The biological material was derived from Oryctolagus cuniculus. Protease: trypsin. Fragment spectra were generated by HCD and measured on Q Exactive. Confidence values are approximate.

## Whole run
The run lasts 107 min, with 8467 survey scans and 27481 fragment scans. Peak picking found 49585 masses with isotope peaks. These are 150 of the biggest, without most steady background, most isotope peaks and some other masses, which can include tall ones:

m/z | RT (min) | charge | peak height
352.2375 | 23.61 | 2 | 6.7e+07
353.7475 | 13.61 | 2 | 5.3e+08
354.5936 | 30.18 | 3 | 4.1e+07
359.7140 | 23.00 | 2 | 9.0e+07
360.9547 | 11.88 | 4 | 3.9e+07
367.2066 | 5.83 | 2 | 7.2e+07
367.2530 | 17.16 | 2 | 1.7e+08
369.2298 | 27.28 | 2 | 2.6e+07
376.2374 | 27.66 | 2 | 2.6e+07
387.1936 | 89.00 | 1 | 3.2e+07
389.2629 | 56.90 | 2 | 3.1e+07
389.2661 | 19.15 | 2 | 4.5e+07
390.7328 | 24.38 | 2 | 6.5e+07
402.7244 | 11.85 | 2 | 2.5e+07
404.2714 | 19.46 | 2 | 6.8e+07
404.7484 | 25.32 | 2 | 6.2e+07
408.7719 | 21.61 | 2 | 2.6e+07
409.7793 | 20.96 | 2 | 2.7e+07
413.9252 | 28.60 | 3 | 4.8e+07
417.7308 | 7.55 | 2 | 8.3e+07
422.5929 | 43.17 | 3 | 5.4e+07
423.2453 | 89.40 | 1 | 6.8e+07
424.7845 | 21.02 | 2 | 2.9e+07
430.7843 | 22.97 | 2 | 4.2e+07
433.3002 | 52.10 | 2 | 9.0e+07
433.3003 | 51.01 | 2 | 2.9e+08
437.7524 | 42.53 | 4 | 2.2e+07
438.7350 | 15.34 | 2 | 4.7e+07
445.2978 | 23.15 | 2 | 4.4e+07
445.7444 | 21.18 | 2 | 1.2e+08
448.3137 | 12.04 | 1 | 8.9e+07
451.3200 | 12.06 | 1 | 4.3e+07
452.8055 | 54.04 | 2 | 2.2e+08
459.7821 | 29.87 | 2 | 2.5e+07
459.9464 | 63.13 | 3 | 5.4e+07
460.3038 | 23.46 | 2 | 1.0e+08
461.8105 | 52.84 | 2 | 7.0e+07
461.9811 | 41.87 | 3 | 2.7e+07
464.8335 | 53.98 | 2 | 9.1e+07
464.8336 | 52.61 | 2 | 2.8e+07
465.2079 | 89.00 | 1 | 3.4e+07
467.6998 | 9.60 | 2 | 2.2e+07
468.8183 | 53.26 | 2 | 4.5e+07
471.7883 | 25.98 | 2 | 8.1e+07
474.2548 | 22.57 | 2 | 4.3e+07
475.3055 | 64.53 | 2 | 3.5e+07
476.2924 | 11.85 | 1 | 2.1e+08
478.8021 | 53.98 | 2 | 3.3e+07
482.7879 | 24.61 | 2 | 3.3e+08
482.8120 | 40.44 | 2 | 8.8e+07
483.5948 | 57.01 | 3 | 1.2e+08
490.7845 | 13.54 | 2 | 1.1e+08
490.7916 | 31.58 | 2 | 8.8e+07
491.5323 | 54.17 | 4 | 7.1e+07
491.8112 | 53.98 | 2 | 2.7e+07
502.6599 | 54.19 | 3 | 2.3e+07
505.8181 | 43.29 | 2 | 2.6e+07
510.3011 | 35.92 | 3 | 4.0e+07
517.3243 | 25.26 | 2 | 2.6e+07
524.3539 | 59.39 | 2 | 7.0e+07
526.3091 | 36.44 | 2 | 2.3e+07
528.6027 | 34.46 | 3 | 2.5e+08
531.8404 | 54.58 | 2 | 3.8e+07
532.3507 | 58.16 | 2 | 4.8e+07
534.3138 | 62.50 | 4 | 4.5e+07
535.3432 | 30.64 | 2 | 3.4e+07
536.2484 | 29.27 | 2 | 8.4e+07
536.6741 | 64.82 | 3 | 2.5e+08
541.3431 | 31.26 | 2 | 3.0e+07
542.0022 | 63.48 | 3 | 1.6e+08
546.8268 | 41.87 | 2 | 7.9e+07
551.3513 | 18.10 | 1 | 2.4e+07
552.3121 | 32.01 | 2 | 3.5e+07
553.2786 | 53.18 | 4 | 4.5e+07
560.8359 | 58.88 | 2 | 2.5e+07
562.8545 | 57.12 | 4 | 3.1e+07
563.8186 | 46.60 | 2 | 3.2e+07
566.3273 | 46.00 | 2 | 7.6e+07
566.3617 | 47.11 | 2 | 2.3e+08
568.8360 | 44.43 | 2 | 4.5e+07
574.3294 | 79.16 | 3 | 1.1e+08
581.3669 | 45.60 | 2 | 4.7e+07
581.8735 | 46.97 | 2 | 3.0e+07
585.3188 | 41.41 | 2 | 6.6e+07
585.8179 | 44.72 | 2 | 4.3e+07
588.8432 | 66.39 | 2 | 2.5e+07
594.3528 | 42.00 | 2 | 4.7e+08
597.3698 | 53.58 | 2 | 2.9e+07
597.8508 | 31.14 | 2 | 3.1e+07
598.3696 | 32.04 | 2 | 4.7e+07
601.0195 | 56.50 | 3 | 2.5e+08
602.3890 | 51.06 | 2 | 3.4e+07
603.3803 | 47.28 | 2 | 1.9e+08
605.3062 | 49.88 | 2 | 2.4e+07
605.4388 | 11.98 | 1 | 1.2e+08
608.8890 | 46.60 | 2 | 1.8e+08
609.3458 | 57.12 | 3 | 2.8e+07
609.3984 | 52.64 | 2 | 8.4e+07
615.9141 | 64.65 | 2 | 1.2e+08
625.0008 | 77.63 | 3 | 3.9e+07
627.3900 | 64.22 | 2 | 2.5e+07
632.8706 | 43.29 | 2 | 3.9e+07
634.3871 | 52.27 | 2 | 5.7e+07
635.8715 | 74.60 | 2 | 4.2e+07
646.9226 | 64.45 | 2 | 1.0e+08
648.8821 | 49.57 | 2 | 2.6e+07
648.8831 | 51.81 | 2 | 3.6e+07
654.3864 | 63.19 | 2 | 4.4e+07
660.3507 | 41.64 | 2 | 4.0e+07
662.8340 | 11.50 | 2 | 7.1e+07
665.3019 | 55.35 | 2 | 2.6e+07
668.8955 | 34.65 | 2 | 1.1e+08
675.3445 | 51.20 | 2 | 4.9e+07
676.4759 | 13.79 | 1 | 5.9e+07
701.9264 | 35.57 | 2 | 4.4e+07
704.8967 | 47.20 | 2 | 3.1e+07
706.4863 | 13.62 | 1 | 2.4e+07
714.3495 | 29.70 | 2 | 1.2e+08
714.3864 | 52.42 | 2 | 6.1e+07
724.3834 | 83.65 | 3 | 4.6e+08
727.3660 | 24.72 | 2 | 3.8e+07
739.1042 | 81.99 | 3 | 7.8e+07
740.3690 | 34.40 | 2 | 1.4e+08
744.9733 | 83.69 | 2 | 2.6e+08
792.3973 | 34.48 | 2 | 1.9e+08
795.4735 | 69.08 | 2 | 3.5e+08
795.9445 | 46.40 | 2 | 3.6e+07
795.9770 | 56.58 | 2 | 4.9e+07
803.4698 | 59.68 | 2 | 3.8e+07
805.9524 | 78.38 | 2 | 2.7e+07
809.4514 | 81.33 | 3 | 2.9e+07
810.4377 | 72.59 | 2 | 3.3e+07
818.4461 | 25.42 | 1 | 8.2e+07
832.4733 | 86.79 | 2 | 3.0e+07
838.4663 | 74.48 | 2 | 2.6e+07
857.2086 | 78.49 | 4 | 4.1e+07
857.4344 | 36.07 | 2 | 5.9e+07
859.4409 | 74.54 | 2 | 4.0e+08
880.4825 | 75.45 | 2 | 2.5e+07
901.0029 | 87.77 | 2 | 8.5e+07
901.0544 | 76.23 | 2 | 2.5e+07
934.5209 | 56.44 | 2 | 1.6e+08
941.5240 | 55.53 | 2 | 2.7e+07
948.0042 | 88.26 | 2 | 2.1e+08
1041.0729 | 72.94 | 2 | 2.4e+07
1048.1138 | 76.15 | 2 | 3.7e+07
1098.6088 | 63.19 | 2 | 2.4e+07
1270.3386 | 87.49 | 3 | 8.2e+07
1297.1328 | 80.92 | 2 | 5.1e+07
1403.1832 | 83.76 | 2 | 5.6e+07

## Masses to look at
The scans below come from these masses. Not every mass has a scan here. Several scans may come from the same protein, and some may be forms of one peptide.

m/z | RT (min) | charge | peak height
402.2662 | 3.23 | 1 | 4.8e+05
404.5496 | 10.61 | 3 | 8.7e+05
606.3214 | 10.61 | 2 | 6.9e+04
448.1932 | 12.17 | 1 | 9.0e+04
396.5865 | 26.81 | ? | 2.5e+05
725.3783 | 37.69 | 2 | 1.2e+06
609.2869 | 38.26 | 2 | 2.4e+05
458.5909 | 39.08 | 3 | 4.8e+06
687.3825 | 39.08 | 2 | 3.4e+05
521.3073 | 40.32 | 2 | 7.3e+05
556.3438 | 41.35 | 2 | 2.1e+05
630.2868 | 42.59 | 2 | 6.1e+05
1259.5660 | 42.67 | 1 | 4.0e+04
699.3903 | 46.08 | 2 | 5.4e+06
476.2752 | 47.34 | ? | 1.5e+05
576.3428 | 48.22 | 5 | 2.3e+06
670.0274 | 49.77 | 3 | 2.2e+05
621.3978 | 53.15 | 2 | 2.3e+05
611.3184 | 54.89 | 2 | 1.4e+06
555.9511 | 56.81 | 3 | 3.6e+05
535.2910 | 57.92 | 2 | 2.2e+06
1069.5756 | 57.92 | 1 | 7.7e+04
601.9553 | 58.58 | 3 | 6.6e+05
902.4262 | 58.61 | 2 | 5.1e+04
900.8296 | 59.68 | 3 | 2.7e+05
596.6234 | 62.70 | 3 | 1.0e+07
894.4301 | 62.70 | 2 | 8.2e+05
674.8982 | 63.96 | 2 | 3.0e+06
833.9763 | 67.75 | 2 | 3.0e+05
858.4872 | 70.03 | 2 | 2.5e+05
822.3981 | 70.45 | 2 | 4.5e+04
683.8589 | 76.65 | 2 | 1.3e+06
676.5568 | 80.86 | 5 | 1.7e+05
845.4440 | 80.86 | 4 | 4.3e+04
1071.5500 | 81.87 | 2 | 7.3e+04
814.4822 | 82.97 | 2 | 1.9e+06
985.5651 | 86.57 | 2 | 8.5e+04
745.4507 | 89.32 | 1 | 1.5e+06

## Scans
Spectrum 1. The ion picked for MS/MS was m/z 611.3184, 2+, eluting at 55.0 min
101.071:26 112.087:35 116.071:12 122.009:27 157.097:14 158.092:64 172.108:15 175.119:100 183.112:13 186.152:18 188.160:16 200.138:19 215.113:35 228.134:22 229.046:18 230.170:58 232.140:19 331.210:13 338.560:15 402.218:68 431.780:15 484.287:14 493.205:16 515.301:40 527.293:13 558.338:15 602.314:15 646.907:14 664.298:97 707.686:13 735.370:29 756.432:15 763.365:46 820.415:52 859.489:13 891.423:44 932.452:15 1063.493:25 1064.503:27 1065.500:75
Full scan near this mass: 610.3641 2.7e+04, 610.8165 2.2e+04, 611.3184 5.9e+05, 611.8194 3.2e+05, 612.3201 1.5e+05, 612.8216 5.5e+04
Assigned peaks:
| m/z | ion |
|---|---|
| 175.12 | y1 |
| 232.14 | y2 |
| 331.21 | y3 |
| 558.34 | y5 |
| 820.42 | y7 |
| 402.22 | b2 |
| 515.30 | b3 |
| 664.30 | b4 |
| 763.37 | b5 |
| 891.42 | b6 |
| 158.09 | y1-NH3 |
| 215.11 | y2-NH3 |
| 735.37 | a5 |
| 602.31 | parent-H2O++ |
| 157.10 | internal VG |
| 200.14 | internal VQ-CO |
| 228.13 | internal VQ |
| 101.07 | Imm-Q |
| 112.09 | Imm-R-NH3 |
| 230.17 | intact tag |
Match: (tmt)-GDLC(mmts)VQVGR
Match confidence: secure
Other possibilities: none

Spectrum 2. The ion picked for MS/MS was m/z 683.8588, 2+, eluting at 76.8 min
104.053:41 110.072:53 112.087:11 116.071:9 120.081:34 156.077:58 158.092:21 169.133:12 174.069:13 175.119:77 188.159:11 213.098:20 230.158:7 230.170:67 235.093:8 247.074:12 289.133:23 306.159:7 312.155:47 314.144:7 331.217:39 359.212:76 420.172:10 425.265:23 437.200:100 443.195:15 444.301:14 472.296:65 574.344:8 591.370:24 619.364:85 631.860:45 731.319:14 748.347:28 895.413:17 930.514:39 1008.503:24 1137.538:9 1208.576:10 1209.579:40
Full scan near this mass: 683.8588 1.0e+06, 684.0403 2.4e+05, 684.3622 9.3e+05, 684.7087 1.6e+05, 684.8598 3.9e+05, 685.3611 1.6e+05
Assigned peaks:
| m/z | ion |
|---|---|
| 175.12 | y1 |
| 306.16 | y2 |
| 437.20 | y3 |
| 748.35 | y6 |
| 895.41 | y7 |
| 1008.50 | y8 |
| 359.21 | b1 |
| 472.30 | b2 |
| 619.36 | b3 |
| 930.51 | b6 |
| 158.09 | y1-NH3 |
| 289.13 | y2-NH3 |
| 420.17 | y3-NH3 |
| 731.32 | y6-NH3 |
| 331.22 | a1 |
| 444.30 | a2 |
| 591.37 | a3 |
| 247.07 | internal DM |
| 312.16 | internal PVD |
| 443.20 | internal PVDM |
| 104.05 | Imm-M |
| 112.09 | Imm-R-NH3 |
| 120.08 | Imm-F |
| 230.17 | intact tag |
Match: (tmt)-ELFPVDMMR
Match confidence: secure
Other possibilities: none

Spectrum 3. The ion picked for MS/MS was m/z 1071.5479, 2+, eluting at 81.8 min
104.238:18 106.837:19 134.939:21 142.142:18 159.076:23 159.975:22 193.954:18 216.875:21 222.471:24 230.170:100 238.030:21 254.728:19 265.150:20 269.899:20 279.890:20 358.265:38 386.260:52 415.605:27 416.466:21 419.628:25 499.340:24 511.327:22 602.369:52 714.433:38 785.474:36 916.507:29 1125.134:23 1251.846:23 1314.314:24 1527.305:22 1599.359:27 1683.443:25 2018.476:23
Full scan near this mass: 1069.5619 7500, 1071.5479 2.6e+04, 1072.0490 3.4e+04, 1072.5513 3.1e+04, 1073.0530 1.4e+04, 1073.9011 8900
Assigned peaks:
| m/z | ion |
|---|---|
| 602.37 | y3 |
| 386.26 | b2 |
| 499.34 | b3 |
| 714.43 | b5 |
| 785.47 | b6 |
| 916.51 | b7 |
| 358.27 | a2 |
| 230.17 | intact tag |
Match: (tmt)-GVISQAMVMC(mmts)ASSPEK(tmt)
Match confidence: probable
Other possibilities: none

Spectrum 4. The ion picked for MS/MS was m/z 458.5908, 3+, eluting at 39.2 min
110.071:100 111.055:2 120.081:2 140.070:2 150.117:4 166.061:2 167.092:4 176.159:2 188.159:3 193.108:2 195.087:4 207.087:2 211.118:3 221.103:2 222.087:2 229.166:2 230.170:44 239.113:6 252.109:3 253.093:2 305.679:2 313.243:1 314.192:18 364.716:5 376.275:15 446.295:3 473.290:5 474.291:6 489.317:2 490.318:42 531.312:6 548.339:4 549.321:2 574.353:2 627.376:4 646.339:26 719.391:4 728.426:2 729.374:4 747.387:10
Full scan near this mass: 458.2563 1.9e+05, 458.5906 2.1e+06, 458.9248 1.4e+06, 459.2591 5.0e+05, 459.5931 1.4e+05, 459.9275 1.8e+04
Assigned peaks:
| m/z | ion |
|---|---|
| 376.28 | y1 |
| 490.32 | y2 |
| 627.38 | y3 |
| 314.19 | y3++ |
| 728.43 | y4 |
| 364.72 | y4++ |
| 474.29 | b2 |
| 531.31 | b3 |
| 646.34 | b4 |
| 747.39 | b5 |
| 473.29 | y2-NH3 |
| 305.68 | y3-NH3++ |
| 729.37 | b5-H2O |
| 446.30 | a2 |
| 719.39 | a5 |
| 211.12 | internal TH-CO |
| 221.10 | internal TH-H2O |
| 239.11 | internal TH |
| 252.11 | internal HN |
| 110.07 | Imm-H |
| 120.08 | Imm-F |
| 230.17 | intact tag |
Match: (tmt)-PFGN(deam)THNK(tmt)
Match confidence: secure
Other possibilities: none

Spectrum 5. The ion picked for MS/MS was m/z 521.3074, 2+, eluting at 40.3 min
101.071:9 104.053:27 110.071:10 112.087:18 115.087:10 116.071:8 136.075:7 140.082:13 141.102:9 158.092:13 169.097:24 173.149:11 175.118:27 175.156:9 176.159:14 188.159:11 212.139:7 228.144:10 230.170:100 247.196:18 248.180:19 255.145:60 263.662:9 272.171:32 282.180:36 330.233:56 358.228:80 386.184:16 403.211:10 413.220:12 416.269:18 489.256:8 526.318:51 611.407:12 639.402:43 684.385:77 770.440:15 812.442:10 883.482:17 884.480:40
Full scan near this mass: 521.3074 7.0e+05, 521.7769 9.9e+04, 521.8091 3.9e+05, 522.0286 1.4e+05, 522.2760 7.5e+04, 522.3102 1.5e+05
Assigned peaks:
| m/z | ion |
|---|---|
| 175.12 | y1 |
| 272.17 | y2 |
| 403.21 | y3 |
| 684.39 | y6 |
| 358.23 | b1 |
| 526.32 | b3 |
| 639.40 | b4 |
| 770.44 | b5 |
| 158.09 | y1-NH3 |
| 255.15 | y2-NH3 |
| 386.18 | y3-NH3 |
| 330.23 | a1 |
| 611.41 | a4 |
| 141.10 | internal PA-CO |
| 169.10 | internal PA |
| 282.18 | internal PAI |
| 413.22 | internal PAIM |
| 101.07 | Imm-Q |
| 104.05 | Imm-M |
| 112.09 | Imm-R-NH3 |
| 230.17 | intact tag |
Match: (tmt)-QPAIMPR
Match confidence: secure
Other possibilities: none

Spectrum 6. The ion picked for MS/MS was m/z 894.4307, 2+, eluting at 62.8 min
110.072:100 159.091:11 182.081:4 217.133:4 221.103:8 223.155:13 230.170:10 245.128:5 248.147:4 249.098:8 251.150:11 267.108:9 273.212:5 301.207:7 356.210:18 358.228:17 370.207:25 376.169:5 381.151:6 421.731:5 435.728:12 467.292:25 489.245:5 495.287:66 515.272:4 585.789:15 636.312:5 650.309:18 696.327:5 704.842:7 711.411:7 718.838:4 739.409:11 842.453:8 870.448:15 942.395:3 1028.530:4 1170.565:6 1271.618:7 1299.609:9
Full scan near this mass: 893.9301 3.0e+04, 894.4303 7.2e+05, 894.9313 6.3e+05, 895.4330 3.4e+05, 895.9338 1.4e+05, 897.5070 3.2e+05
Assigned peaks:
| m/z | ion |
|---|---|
| 182.08 | y1 |
| 489.25 | y4 |
| 301.21 | b1 |
| 358.23 | b2 |
| 495.29 | b3 |
| 739.41 | b5 |
| 870.45 | b6 |
| 435.73 | b6++ |
| 1170.57 | b8 |
| 585.79 | b8++ |
| 1299.61 | b9 |
| 650.31 | b9++ |
| 718.84 | b10++ |
| 273.21 | a1 |
| 467.29 | a3 |
| 711.41 | a5 |
| 842.45 | a6 |
| 1271.62 | a9 |
| 217.13 | internal PF-CO |
| 223.16 | internal HL-CO |
| 245.13 | internal PF |
| 249.10 | internal EH-H2O |
| 251.15 | internal HL |
| 267.11 | internal EH |
| 376.17 | internal PFM |
| 381.15 | internal NEH |
| 110.07 | Imm-H |
| 159.09 | Imm-W |
| 230.17 | intact tag |
Match: (tmt)-AGHPFMWNEHLGY
Match confidence: secure
Other possibilities: none

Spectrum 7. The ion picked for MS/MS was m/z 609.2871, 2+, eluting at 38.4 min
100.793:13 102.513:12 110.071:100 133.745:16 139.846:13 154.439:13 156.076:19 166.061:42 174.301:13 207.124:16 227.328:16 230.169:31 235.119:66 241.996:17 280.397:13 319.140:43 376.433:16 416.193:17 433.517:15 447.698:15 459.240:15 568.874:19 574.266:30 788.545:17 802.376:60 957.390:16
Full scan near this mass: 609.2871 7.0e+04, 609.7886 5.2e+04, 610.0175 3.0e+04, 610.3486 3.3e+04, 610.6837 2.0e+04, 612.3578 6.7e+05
Assigned peaks:
| m/z | ion |
|---|---|
| 319.14 | y2 |
| 416.19 | y3 |
| 459.24 | b3 |
| 574.27 | b4 |
| 802.38 | b6 |
| 110.07 | Imm-H |
| 230.17 | intact tag |
Match: (tmt)-GGDDLDPHY
Match confidence: secure
Other possibilities: none

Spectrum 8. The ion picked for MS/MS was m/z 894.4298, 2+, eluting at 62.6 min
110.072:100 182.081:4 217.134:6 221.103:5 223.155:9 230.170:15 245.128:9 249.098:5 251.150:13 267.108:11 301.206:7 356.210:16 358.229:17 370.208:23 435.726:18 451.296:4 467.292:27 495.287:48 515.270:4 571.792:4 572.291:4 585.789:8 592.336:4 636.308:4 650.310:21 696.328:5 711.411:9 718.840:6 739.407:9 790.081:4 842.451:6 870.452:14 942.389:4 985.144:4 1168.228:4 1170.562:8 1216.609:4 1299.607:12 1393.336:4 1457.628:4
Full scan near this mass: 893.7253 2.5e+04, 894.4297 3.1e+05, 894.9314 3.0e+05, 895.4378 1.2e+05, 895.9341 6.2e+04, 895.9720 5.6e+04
Same precursor as scan 6 and at about the same time. Recurring here: scan 6's b6, b6++, b8, b8++, b9, b9++, b10++ and y1.
Assigned peaks:
| m/z | ion |
|---|---|
| 182.08 | y1 |
| 301.21 | b1 |
| 358.23 | b2 |
| 495.29 | b3 |
| 592.34 | b4 |
| 739.41 | b5 |
| 870.45 | b6 |
| 435.73 | b6++ |
| 1170.56 | b8 |
| 585.79 | b8++ |
| 1299.61 | b9 |
| 650.31 | b9++ |
| 718.84 | b10++ |
| 467.29 | a3 |
| 711.41 | a5 |
| 842.45 | a6 |
| 217.13 | internal PF-CO |
| 223.16 | internal HL-CO |
| 245.13 | internal PF |
| 249.10 | internal EH-H2O |
| 251.15 | internal HL |
| 267.11 | internal EH |
| 110.07 | Imm-H |
| 230.17 | intact tag |
Match: (tmt)-AGHPFMWNEHLGY
Match confidence: secure
Other possibilities: none

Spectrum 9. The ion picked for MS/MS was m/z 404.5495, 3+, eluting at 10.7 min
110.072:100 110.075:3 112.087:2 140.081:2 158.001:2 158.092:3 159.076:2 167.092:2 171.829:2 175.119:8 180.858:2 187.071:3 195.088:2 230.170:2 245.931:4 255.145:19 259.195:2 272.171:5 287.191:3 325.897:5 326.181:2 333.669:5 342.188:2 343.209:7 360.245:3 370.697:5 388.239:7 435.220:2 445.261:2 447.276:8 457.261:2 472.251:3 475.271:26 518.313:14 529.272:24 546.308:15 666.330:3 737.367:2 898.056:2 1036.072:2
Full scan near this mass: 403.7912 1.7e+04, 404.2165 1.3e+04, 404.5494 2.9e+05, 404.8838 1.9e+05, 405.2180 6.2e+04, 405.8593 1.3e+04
Assigned peaks:
| m/z | ion |
|---|---|
| 175.12 | y1 |
| 272.17 | y2 |
| 343.21 | y3 |
| 472.25 | y4 |
| 529.27 | y5 |
| 666.33 | y6 |
| 333.67 | y6++ |
| 737.37 | y7 |
| 287.19 | b1 |
| 388.24 | b2 |
| 475.27 | b3 |
| 546.31 | b4 |
| 342.19 | b5++ |
| 370.70 | b6++ |
| 435.22 | b7++ |
| 158.09 | y1-NH3 |
| 255.15 | y2-NH3 |
| 326.18 | y3-NH3 |
| 457.26 | b3-H2O |
| 259.20 | a1 |
| 360.25 | a2 |
| 447.28 | a3 |
| 518.31 | a4 |
| 159.08 | internal SA |
| 167.09 | internal HG-CO |
| 187.07 | internal GE |
| 195.09 | internal HG |
| 110.07 | Imm-H |
| 112.09 | Imm-R-NH3 |
| 230.17 | intact tag |
Match: (tmt)-GTSAHGEAPR
Match confidence: secure
Other possibilities: none

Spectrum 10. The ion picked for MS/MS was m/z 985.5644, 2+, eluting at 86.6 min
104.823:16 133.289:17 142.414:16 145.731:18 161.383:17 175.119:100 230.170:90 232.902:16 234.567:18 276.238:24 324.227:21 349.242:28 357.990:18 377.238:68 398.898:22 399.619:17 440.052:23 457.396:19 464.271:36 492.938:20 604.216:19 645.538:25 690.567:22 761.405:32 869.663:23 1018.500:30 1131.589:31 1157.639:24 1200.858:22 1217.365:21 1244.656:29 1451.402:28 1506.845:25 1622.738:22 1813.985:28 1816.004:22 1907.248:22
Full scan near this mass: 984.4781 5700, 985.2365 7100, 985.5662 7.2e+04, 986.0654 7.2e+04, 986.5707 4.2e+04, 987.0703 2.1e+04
Assigned peaks:
| m/z | ion |
|---|---|
| 175.12 | y1 |
| 1506.85 | y13 |
| 377.24 | b1 |
| 464.27 | b2 |
| 761.41 | b5 |
| 1018.50 | b7 |
| 1131.59 | b8 |
| 1244.66 | b9 |
| 349.24 | a1 |
| 324.23 | internal LLP |
| 230.17 | intact tag |
Match: (tmt)-FSPAEQELLPLLLDR
Match confidence: probable
Other possibilities: none

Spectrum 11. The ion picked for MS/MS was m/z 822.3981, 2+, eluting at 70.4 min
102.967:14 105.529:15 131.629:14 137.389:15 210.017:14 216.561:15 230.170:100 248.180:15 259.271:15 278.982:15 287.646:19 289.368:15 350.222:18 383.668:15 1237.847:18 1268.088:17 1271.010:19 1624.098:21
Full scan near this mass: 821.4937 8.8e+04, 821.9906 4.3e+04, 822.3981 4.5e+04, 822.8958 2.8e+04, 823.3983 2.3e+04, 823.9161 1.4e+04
Assigned peaks: -
Match: no confident match

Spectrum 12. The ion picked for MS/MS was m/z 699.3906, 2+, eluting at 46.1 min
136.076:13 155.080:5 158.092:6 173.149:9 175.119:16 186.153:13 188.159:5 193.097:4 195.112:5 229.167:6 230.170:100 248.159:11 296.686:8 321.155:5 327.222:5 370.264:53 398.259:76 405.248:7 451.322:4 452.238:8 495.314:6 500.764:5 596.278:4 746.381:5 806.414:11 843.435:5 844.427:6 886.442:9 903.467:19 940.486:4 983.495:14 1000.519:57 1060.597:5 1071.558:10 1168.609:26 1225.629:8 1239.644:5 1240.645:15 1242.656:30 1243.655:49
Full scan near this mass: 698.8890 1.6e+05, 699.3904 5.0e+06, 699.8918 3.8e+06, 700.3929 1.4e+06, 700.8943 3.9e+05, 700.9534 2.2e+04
Assigned peaks:
| m/z | ion |
|---|---|
| 175.12 | y1 |
| 596.28 | y6 |
| 806.41 | y8 |
| 903.47 | y9 |
| 452.24 | y9++ |
| 1000.52 | y10 |
| 500.76 | y10++ |
| 1071.56 | y11 |
| 327.22 | b1 |
| 398.26 | b2 |
| 495.31 | b3 |
| 1060.60 | b10 |
| 158.09 | y1-NH3 |
| 321.16 | y2-NH3 |
| 886.44 | y9-NH3 |
| 983.50 | y10-NH3 |
| 370.26 | a2 |
| 195.11 | internal PP |
| 405.25 | internal PPPI |
| 136.08 | Imm-Y |
| 230.17 | intact tag |
Match: (tmt)-PAPPPISGGGYR
Match confidence: secure
Other possibilities: none

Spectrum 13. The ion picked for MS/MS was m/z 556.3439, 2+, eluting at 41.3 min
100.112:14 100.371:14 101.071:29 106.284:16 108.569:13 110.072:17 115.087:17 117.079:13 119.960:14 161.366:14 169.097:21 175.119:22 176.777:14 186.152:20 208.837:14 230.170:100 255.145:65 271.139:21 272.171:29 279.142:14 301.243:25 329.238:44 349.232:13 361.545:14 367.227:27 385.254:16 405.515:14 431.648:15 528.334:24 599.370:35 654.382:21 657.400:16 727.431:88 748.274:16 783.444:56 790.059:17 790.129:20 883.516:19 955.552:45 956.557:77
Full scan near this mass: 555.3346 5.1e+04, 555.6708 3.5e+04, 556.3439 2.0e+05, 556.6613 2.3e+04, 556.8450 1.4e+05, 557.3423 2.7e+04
Assigned peaks:
| m/z | ion |
|---|---|
| 175.12 | y1 |
| 272.17 | y2 |
| 385.25 | y3 |
| 783.44 | y7 |
| 329.24 | b1 |
| 528.33 | b3 |
| 599.37 | b4 |
| 727.43 | b5 |
| 255.15 | y2-NH3 |
| 301.24 | a1 |
| 271.14 | internal QAA |
| 101.07 | Imm-Q |
| 230.17 | intact tag |
Match: (tmt)-VQAAQLPR
Match confidence: probable
Other possibilities: none

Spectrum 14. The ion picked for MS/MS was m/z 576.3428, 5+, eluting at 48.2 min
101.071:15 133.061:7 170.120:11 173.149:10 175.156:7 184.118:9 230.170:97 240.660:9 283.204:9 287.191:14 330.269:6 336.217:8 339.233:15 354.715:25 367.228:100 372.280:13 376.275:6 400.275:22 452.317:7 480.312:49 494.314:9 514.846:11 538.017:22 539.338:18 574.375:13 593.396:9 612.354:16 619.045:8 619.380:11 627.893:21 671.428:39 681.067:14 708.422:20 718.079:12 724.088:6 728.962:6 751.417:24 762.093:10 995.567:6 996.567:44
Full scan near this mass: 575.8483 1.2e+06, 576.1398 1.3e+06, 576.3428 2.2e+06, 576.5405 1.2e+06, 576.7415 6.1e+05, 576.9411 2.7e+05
Assigned peaks:
| m/z | ion |
|---|---|
| 376.28 | y1 |
| 574.38 | y3 |
| 671.43 | y4 |
| 336.22 | y4++ |
| 514.85 | y5++ |
| 627.89 | y7++ |
| 538.02 | y8+++ |
| 619.05 | y10+++ |
| 681.07 | y12+++ |
| 762.09 | y14+++ |
| 367.23 | b1 |
| 184.12 | b1++ |
| 480.31 | b2 |
| 240.66 | b2++ |
| 593.40 | b3 |
| 708.42 | b4 |
| 354.72 | b4++ |
| 619.38 | y7-NH3++ |
| 339.23 | a1 |
| 452.32 | a2 |
| 101.07 | Imm-Q |
| 230.17 | intact tag |
Match: (tmt)-HLLDQGEQDK(tmt)PEK(tmt)PPTK(tmt) picked at isotope +1
Match confidence: secure
Other possibilities: none

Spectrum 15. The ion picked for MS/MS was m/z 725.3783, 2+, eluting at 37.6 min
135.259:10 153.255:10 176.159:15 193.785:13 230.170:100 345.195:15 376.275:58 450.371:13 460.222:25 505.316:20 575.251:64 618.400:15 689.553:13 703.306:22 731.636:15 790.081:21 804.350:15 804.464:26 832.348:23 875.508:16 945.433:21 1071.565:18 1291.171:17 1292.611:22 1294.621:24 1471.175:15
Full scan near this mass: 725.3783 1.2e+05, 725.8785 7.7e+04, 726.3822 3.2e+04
Assigned peaks:
| m/z | ion |
|---|---|
| 376.28 | y1 |
| 505.32 | y2 |
| 618.40 | y3 |
| 804.46 | y5 |
| 875.51 | y6 |
| 345.20 | b1 |
| 460.22 | b2 |
| 575.25 | b3 |
| 703.31 | b5 |
| 832.35 | b6 |
| 945.43 | b7 |
| 804.35 | a6 |
| 230.17 | intact tag |
Match: (tmt)-DDDAGEIEK(tmt)
Match confidence: secure
Other possibilities: none

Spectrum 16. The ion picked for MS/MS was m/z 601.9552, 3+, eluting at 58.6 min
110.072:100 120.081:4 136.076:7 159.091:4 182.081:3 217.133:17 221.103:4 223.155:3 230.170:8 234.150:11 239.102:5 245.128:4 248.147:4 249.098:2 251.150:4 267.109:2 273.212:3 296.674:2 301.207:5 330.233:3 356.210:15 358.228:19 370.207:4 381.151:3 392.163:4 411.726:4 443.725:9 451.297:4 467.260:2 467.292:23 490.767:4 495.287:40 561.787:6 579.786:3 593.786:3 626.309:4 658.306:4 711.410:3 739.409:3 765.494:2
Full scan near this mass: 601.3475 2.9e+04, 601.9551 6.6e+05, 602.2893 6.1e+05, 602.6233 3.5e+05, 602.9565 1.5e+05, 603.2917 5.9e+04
Relative to scan 6, this peptide measures about 16.00 Da heavier. The peaks in common include scan 6's b1, b2, b3, b5 and y1. Shifted by that mass, divided by the ion's charge: scan 6's b6++ to 443.73, b8++ to 593.79, b9++ to 658.31.
Assigned peaks:
| m/z | ion |
|---|---|
| 182.08 | y1 |
| 239.10 | y2 |
| 245.13 | y4++ |
| 301.21 | b1 |
| 358.23 | b2 |
| 495.29 | b3 |
| 248.15 | b3++ |
| 296.67 | b4++ |
| 739.41 | b5 |
| 370.21 | b5++ |
| 443.73 | b6++ |
| 593.79 | b8++ |
| 658.31 | b9++ |
| 273.21 | a1 |
| 330.23 | a2 |
| 467.29 | a3 |
| 711.41 | a5 |
| 223.16 | internal HL-CO |
| 249.10 | internal EH-H2O |
| 251.15 | internal HL |
| 267.11 | internal EH |
| 381.15 | internal NEH |
| 392.16 | internal PFM(ox) |
| 110.07 | Imm-H |
| 120.08 | Imm-F |
| 136.08 | Imm-Y |
| 159.09 | Imm-W |
| 230.17 | intact tag |
Match: (tmt)-AGHPFM(ox)WNEHLGY
Match confidence: secure
Other possibilities: none

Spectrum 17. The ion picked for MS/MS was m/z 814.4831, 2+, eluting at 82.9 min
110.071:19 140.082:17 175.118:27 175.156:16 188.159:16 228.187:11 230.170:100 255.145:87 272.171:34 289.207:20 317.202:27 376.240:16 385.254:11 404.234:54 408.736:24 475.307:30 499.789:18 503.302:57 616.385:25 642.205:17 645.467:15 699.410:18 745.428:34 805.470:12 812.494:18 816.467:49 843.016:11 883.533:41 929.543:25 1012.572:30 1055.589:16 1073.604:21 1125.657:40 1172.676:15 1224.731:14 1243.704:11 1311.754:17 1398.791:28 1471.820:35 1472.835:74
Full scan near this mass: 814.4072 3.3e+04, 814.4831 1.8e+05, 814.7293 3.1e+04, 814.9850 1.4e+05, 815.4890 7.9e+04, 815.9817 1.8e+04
Assigned peaks:
| m/z | ion |
|---|---|
| 175.12 | y1 |
| 272.17 | y2 |
| 385.25 | y3 |
| 699.41 | y7 |
| 812.49 | y8 |
| 883.53 | y9 |
| 1012.57 | y10 |
| 1125.66 | y11 |
| 1224.73 | y12 |
| 1311.75 | y13 |
| 317.20 | b1 |
| 404.23 | b2 |
| 503.30 | b3 |
| 616.39 | b4 |
| 745.43 | b5 |
| 816.47 | b6 |
| 929.54 | b7 |
| 1073.60 | b9 |
| 1172.68 | b10 |
| 1243.70 | b11 |
| 255.15 | y2-NH3 |
| 1055.59 | b9-H2O |
| 289.21 | a1 |
| 376.24 | a2 |
| 475.31 | a3 |
| 805.47 | parent-H2O++ |
| 230.17 | intact tag |
Match: (tmt)-SSVLEALSGVALPR
Match confidence: secure
Other possibilities: none

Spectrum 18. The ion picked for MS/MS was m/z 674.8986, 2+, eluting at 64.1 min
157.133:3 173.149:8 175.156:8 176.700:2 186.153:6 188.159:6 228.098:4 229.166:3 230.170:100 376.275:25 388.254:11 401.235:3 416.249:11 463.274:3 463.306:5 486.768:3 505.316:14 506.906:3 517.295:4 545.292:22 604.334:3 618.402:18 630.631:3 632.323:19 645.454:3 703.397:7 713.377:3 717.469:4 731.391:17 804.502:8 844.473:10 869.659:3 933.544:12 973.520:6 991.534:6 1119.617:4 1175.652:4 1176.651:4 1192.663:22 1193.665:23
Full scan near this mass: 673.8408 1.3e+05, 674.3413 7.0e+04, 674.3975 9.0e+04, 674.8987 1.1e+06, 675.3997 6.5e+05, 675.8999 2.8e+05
Assigned peaks:
| m/z | ion |
|---|---|
| 376.28 | y1 |
| 505.32 | y2 |
| 618.40 | y3 |
| 717.47 | y4 |
| 804.50 | y5 |
| 933.54 | y6 |
| 416.25 | b1 |
| 545.29 | b2 |
| 632.32 | b3 |
| 731.39 | b4 |
| 844.47 | b5 |
| 973.52 | b6 |
| 713.38 | b4-H2O |
| 388.25 | a1 |
| 517.30 | a2 |
| 604.33 | a3 |
| 703.40 | a4 |
| 230.17 | intact tag |
Match: (tmt)-WESVIEK(tmt)
Match confidence: secure
Other possibilities: none

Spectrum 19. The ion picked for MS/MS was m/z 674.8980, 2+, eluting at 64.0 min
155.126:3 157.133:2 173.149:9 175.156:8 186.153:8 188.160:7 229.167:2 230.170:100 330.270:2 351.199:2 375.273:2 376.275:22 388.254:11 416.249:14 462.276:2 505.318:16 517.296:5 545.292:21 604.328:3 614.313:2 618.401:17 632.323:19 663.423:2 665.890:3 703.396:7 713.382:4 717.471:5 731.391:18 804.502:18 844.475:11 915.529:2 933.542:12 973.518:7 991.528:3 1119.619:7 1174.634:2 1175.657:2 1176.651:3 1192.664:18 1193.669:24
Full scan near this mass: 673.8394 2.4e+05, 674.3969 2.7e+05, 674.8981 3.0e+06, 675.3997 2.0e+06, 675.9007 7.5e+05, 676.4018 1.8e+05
The same precursor as scan 18 and at about the same time. Recurring here: scan 18's b5, b6, y1, y2, y3, y4, y5 and y6.
Assigned peaks:
| m/z | ion |
|---|---|
| 376.28 | y1 |
| 505.32 | y2 |
| 618.40 | y3 |
| 717.47 | y4 |
| 804.50 | y5 |
| 933.54 | y6 |
| 416.25 | b1 |
| 545.29 | b2 |
| 632.32 | b3 |
| 731.39 | b4 |
| 844.48 | b5 |
| 973.52 | b6 |
| 915.53 | y6-H2O |
| 614.31 | b3-H2O |
| 713.38 | b4-H2O |
| 388.25 | a1 |
| 517.30 | a2 |
| 604.33 | a3 |
| 703.40 | a4 |
| 665.89 | parent-H2O++ |
| 230.17 | intact tag |
Match: (tmt)-WESVIEK(tmt)
Match confidence: secure
Other possibilities: none

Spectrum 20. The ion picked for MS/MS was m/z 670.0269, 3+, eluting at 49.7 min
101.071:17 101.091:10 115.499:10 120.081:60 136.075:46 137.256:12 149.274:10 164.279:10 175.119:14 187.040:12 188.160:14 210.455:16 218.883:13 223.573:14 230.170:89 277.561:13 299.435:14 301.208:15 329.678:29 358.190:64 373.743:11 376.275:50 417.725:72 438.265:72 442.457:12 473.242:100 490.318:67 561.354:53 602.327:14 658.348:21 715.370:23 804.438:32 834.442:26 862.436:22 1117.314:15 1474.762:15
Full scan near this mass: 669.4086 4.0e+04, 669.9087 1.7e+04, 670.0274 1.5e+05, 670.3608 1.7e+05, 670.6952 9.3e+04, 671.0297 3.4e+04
Assigned peaks:
| m/z | ion |
|---|---|
| 376.28 | y1 |
| 490.32 | y2 |
| 561.35 | y3 |
| 804.44 | y5 |
| 301.21 | b1 |
| 438.27 | b2 |
| 658.35 | b4 |
| 329.68 | b4++ |
| 715.37 | b5 |
| 358.19 | b5++ |
| 862.44 | b6 |
| 473.24 | b7-H2O++ |
| 834.44 | a6 |
| 101.07 | Imm-Q |
| 120.08 | Imm-F |
| 136.08 | Imm-Y |
| 230.17 | intact tag |
Match: (tmt)-AHYGGFTLQNEANK(tmt)
Match confidence: secure
Other possibilities: none

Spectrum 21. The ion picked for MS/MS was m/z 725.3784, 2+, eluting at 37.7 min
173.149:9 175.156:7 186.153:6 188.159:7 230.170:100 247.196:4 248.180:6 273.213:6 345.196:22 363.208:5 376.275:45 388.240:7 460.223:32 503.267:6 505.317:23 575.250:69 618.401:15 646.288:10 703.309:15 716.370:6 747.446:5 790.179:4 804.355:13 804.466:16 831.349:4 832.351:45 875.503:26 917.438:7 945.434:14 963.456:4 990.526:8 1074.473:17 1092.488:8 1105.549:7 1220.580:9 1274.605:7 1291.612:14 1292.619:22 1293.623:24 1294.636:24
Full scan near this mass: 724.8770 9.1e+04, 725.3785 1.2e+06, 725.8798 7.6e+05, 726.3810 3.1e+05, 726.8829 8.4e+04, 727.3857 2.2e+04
The same precursor as scan 15 and at about the same time. The peaks in common include that scan's b5, b6, b7, y1, y2, y3, y5 and y6.
Assigned peaks:
| m/z | ion |
|---|---|
| 376.28 | y1 |
| 505.32 | y2 |
| 618.40 | y3 |
| 747.45 | y4 |
| 804.47 | y5 |
| 875.50 | y6 |
| 990.53 | y7 |
| 1105.55 | y8 |
| 345.20 | b1 |
| 460.22 | b2 |
| 575.25 | b3 |
| 646.29 | b4 |
| 703.31 | b5 |
| 832.35 | b6 |
| 945.43 | b7 |
| 1074.47 | b8 |
| 804.36 | a6 |
| 917.44 | a7 |
| 716.37 | parent-H2O++ |
| 230.17 | intact tag |
Match: (tmt)-DDDAGEIEK(tmt)
Match confidence: secure
Other possibilities: none

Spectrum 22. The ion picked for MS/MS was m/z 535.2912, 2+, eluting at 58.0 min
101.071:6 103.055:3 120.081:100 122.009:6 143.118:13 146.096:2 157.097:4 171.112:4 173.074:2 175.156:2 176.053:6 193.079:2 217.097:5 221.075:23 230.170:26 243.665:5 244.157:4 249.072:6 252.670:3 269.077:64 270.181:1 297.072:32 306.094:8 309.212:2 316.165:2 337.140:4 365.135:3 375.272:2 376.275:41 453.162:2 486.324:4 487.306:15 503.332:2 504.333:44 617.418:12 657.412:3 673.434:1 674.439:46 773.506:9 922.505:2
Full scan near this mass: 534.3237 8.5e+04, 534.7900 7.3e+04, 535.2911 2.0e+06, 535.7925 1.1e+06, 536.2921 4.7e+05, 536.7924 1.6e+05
Assigned peaks:
| m/z | ion |
|---|---|
| 376.28 | y1 |
| 504.33 | y2 |
| 617.42 | y3 |
| 674.44 | y4 |
| 773.51 | y5 |
| 922.51 | y6 |
| 297.07 | b2 |
| 453.16 | b4 |
| 486.32 | y2-H2O |
| 487.31 | y2-NH3 |
| 657.41 | y4-NH3 |
| 269.08 | a2 |
| 143.12 | internal GL-CO |
| 157.10 | internal VG |
| 171.11 | internal GL |
| 249.07 | internal C(mmts)V |
| 270.18 | internal VGL |
| 306.09 | internal C(mmts)VG |
| 101.07 | Imm-Q |
| 120.08 | Imm-F |
| 230.17 | intact tag |
Match: FC(mmts)VGLQK(tmt)
Match confidence: secure
Other possibilities: none

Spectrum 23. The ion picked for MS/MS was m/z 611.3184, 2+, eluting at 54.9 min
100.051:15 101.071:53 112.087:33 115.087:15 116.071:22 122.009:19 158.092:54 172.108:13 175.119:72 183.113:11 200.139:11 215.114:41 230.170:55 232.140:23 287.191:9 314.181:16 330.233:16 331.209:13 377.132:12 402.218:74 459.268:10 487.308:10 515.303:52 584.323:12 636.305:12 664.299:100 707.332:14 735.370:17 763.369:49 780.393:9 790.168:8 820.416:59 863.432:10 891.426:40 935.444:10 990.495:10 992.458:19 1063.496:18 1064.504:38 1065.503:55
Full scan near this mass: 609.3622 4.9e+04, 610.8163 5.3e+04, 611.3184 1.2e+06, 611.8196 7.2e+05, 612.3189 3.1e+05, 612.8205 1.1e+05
Same precursor as scan 1 and at about the same time. The peaks in common include that scan's b3, b4, b5, b6, y1, y2, y3 and y7.
Assigned peaks:
| m/z | ion |
|---|---|
| 175.12 | y1 |
| 232.14 | y2 |
| 331.21 | y3 |
| 459.27 | y4 |
| 707.33 | y6 |
| 820.42 | y7 |
| 935.44 | y8 |
| 287.19 | b1 |
| 402.22 | b2 |
| 515.30 | b3 |
| 664.30 | b4 |
| 763.37 | b5 |
| 891.43 | b6 |
| 990.50 | b7 |
| 158.09 | y1-NH3 |
| 215.11 | y2-NH3 |
| 314.18 | y3-NH3 |
| 487.31 | a3 |
| 636.31 | a4 |
| 735.37 | a5 |
| 863.43 | a6 |
| 377.13 | internal C(mmts)VQ |
| 101.07 | Imm-Q |
| 112.09 | Imm-R-NH3 |
| 230.17 | intact tag |
Match: (tmt)-GDLC(mmts)VQVGR
Match confidence: secure
Other possibilities: none

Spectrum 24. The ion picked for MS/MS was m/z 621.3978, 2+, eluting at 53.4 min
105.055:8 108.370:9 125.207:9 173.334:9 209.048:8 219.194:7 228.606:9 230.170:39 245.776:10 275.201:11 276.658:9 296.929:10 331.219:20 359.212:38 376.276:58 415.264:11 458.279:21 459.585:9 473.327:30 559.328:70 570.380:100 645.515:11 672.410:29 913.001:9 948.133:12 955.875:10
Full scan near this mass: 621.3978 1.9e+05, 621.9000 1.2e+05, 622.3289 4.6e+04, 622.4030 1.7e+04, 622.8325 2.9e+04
Assigned peaks:
| m/z | ion |
|---|---|
| 376.28 | y1 |
| 473.33 | y2 |
| 570.38 | y3 |
| 359.21 | b1 |
| 458.28 | b2 |
| 559.33 | b3 |
| 672.41 | b4 |
| 331.22 | a1 |
| 230.17 | intact tag |
Match: (tmt)-EVTIPPK(tmt)
Match confidence: secure
Other possibilities: none

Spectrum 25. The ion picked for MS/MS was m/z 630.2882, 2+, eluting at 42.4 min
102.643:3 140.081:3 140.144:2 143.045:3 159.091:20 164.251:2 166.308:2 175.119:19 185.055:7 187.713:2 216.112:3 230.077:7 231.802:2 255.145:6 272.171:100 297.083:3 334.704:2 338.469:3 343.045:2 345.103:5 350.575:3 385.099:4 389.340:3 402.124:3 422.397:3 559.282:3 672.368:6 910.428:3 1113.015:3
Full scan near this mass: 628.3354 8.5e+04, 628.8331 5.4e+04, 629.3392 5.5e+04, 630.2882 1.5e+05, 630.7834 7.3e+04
Assigned peaks:
| m/z | ion |
|---|---|
| 175.12 | y1 |
| 272.17 | y2 |
| 559.28 | y5 |
| 672.37 | y6 |
| 230.08 | b2 |
| 345.10 | b3 |
| 402.12 | b4 |
| 255.15 | y2-NH3 |
| 385.10 | b4-NH3 |
| 159.09 | Imm-W |
Match: DNDGWLTADPR
Match confidence: secure
Other possibilities: none

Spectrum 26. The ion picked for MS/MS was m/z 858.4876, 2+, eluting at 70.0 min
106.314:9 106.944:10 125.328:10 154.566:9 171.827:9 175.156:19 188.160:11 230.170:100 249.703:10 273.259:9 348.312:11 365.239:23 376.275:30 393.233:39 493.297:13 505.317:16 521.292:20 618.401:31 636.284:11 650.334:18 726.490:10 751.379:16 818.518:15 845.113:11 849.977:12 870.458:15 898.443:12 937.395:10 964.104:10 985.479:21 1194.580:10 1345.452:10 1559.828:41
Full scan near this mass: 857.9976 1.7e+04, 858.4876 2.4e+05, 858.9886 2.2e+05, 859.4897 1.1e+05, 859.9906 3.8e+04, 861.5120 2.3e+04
Assigned peaks:
| m/z | ion |
|---|---|
| 376.28 | y1 |
| 505.32 | y2 |
| 618.40 | y3 |
| 818.52 | y5 |
| 393.23 | b1 |
| 521.29 | b2 |
| 650.33 | b3 |
| 751.38 | b4 |
| 898.44 | b5 |
| 985.48 | b6 |
| 365.24 | a1 |
| 493.30 | a2 |
| 870.46 | a5 |
| 849.98 | parent-NH3++ |
| 230.17 | intact tag |
Match: (tmt)-YQETFSIIEK(tmt)
Match confidence: secure
Other possibilities: none

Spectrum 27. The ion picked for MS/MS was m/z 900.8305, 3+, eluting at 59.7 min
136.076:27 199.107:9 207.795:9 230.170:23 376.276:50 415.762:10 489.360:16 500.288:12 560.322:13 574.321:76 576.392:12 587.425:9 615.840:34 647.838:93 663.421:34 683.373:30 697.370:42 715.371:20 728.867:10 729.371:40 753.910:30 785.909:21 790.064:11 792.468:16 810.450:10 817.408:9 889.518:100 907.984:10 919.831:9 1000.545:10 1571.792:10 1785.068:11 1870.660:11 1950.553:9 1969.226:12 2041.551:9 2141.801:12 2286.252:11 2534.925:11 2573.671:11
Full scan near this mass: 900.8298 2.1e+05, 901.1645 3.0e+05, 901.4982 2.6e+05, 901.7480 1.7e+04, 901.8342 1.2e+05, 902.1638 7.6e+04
Assigned peaks:
| m/z | ion |
|---|---|
| 376.28 | y1 |
| 489.36 | y2 |
| 576.39 | y3 |
| 663.42 | y4 |
| 792.47 | y5 |
| 889.52 | y6 |
| 587.43 | b1 |
| 415.76 | b4++ |
| 574.32 | b7++ |
| 647.84 | b8++ |
| 729.37 | b9++ |
| 785.91 | b10++ |
| 1000.55 | y7-NH3 |
| 500.29 | y7-H2O++ |
| 136.08 | Imm-Y |
| 230.17 | intact tag |
Match: (tmt)-K(tmt)GGETSEM(ox)YLIQPESSIK(tmt)
Match confidence: secure
Other possibilities: none

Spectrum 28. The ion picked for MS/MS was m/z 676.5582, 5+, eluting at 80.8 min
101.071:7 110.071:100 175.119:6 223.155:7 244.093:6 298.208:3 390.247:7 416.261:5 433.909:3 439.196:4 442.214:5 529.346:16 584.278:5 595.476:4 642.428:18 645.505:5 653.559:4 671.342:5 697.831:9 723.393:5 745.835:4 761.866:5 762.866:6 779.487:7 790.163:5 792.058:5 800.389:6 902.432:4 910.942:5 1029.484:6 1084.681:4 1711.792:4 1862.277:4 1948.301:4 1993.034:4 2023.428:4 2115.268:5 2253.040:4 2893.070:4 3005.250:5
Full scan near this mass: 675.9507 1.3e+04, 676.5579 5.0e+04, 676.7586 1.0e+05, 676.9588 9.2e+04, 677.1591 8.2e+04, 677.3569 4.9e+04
Assigned peaks:
| m/z | ion |
|---|---|
| 175.12 | y1 |
| 416.26 | y3 |
| 529.35 | y4 |
| 642.43 | y5 |
| 779.49 | y6 |
| 390.25 | y6++ |
| 723.39 | y12++ |
| 671.34 | b3 |
| 800.39 | b4 |
| 1029.48 | b6 |
| 697.83 | b9++ |
| 761.87 | b10++ |
| 910.94 | b13++ |
| 902.43 | b13-NH3++ |
| 244.09 | internal DQ |
| 439.20 | internal HSVD |
| 101.07 | Imm-Q |
| 110.07 | Imm-H |
Match: (tmt)-YMFETQHLDQLGQLHSVDEVHLLQLR
Match confidence: probable
Other possibilities: none

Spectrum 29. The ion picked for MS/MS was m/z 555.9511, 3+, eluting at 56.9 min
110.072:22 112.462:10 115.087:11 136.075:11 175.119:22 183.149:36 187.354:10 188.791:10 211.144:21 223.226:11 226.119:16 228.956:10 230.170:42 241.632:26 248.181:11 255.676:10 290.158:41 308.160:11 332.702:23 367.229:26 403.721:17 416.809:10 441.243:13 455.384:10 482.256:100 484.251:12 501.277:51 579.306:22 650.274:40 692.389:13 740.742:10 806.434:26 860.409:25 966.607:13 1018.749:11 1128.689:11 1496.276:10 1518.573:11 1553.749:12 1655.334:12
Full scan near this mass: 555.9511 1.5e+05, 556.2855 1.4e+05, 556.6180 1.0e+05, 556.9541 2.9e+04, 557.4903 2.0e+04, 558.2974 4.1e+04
Assigned peaks:
| m/z | ion |
|---|---|
| 175.12 | y1 |
| 501.28 | y5 |
| 650.27 | y6 |
| 860.41 | y8 |
| 367.23 | b1 |
| 482.26 | b2 |
| 241.63 | b2++ |
| 579.31 | b3 |
| 290.16 | b3++ |
| 692.39 | b4 |
| 806.43 | b5 |
| 403.72 | b5++ |
| 484.25 | y5-NH3 |
| 183.15 | internal PL-CO |
| 211.14 | internal PL |
| 226.12 | internal PGA |
| 110.07 | Imm-H |
| 230.17 | intact tag |
Match: (tmt)-HDPLNPLC(mmts)PGATR
Match confidence: secure
Other possibilities: none

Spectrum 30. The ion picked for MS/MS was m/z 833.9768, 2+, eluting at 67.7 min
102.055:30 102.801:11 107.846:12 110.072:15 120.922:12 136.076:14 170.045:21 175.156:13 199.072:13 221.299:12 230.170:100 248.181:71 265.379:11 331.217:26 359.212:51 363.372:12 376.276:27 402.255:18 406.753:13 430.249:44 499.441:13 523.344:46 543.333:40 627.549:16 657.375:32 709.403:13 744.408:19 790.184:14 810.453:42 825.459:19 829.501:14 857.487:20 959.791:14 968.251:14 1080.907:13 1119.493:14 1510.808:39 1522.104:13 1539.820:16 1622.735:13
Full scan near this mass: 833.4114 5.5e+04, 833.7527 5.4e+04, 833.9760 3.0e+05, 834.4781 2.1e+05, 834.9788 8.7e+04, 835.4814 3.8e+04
Assigned peaks:
| m/z | ion |
|---|---|
| 376.28 | y1 |
| 523.34 | y2 |
| 709.40 | y4 |
| 810.45 | y5 |
| 359.21 | b1 |
| 430.25 | b2 |
| 543.33 | b3 |
| 657.38 | b4 |
| 744.41 | b5 |
| 857.49 | b6 |
| 331.22 | a1 |
| 402.26 | a2 |
| 829.50 | a6 |
| 825.46 | parent-NH3++ |
| 102.06 | Imm-E |
| 230.17 | intact tag |
Match: (tmt)-EALNSLTGEFK(tmt)
Match confidence: secure
Other possibilities: none

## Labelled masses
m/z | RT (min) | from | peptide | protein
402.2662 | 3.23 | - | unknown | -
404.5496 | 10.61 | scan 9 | (tmt)-GTSAHGEAPR | HNRNPL
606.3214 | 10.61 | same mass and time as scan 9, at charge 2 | (tmt)-GTSAHGEAPR | HNRNPL
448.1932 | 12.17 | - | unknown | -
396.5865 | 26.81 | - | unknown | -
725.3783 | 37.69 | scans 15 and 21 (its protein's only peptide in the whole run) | (tmt)-DDDAGEIEK(tmt) | Synemin (G1SJI4) (rests on one peptide)
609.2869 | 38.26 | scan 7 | (tmt)-GGDDLDPHY | CKM
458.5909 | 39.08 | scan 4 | (tmt)-PFGN(deam)THNK(tmt) | CKM
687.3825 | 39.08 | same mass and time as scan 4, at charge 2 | (tmt)-PFGN(deam)THNK(tmt) | CKM
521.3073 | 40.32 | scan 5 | (tmt)-QPAIMPR | HNRNPL
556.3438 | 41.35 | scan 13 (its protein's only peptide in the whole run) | (tmt)-VQAAQLPR | CD68 (rests on one peptide)
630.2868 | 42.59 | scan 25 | DNDGWLTADPR | FGB
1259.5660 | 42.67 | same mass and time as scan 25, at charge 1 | DNDGWLTADPR | FGB
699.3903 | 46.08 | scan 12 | (tmt)-PAPPPISGGGYR | FGB
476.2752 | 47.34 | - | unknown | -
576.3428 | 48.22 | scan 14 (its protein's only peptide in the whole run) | (tmt)-HLLDQGEQDK(tmt)PEK(tmt)PPTK(tmt) picked at isotope +1 | CAST (rests on one peptide)
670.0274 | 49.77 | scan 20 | (tmt)-AHYGGFTLQNEANK(tmt) | FGB
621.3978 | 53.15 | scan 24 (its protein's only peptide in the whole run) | (tmt)-EVTIPPK(tmt) | CAST (rests on one peptide)
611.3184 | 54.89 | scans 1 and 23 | (tmt)-GDLC(mmts)VQVGR | NME1
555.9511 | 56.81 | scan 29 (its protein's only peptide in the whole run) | (tmt)-HDPLNPLC(mmts)PGATR | Galactose-1-phosphate uridylyltransferase (A0A5F9CN82) (rests on one peptide)
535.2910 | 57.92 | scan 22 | FC(mmts)VGLQK(tmt) | CKM
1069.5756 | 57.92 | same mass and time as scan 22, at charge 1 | FC(mmts)VGLQK(tmt) | CKM
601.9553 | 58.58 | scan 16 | (tmt)-AGHPFM(ox)WNEHLGY | CKM
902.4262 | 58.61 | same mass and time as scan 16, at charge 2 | (tmt)-AGHPFM(ox)WNEHLGY | CKM
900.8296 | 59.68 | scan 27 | (tmt)-K(tmt)GGETSEM(ox)YLIQPESSIK(tmt) | FGB
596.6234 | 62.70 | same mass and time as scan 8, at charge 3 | (tmt)-AGHPFMWNEHLGY | CKM
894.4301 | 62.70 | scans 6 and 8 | (tmt)-AGHPFMWNEHLGY | CKM
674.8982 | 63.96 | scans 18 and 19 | (tmt)-WESVIEK(tmt) | Interferon-induced GTP-binding protein Mx1 (A0A5F9C4L7)
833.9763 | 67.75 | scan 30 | (tmt)-EALNSLTGEFK(tmt) | CKM
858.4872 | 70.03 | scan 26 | (tmt)-YQETFSIIEK(tmt) | HNRNPL
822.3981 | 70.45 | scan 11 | unknown | -
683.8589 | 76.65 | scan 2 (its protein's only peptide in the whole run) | (tmt)-ELFPVDMMR | VPS26B (rests on one peptide)
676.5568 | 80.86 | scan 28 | (tmt)-YMFETQHLDQLGQLHSVDEVHLLQLR | XIRP2
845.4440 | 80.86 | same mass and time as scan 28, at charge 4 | (tmt)-YMFETQHLDQLGQLHSVDEVHLLQLR | XIRP2
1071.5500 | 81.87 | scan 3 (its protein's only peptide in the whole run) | (tmt)-GVISQAMVMC(mmts)ASSPEK(tmt) | AIMP1 (rests on one peptide)
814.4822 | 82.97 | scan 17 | (tmt)-SSVLEALSGVALPR | Interferon-induced GTP-binding protein Mx1 (A0A5F9C4L7)
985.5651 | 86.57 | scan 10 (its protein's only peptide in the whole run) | (tmt)-FSPAEQELLPLLLDR | PTRH1 (rests on one peptide)
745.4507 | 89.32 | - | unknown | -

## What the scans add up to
- Scans 4, 6, 7, 8, 16, 22 and 30: 5 peptides of Creatine kinase M-type (CKM, P00563). These scans cover residues 2-9, 117-125, 160-170, 253-259 and 267-279 of its 381 residues.
- Scans 5, 9 and 26: 3 peptides of Heterogeneous nuclear ribonucleoprotein L (HNRNPL, G1U3I5). These scans cover residues 453-459, 585-594 and 699-708 of its 763 residues.
- Scans 12, 20, 25 and 27: 4 peptides of Fibrinogen beta chain (FGB, G1T0W8). These scans cover residues 62-73, 248-265, 355-368 and 412-422 of its 492 residues.
- Scans 14 and 24: 2 peptides of Calpastatin (CAST, P08855). These scans cover residues 198-204 and 624-640 of its 718 residues.
- Scans 17, 18 and 19: 2 peptides of Interferon-induced GTP-binding protein Mx1 (A0A5F9C4L7). These scans cover residues 84-97 and 414-420 of its 695 residues.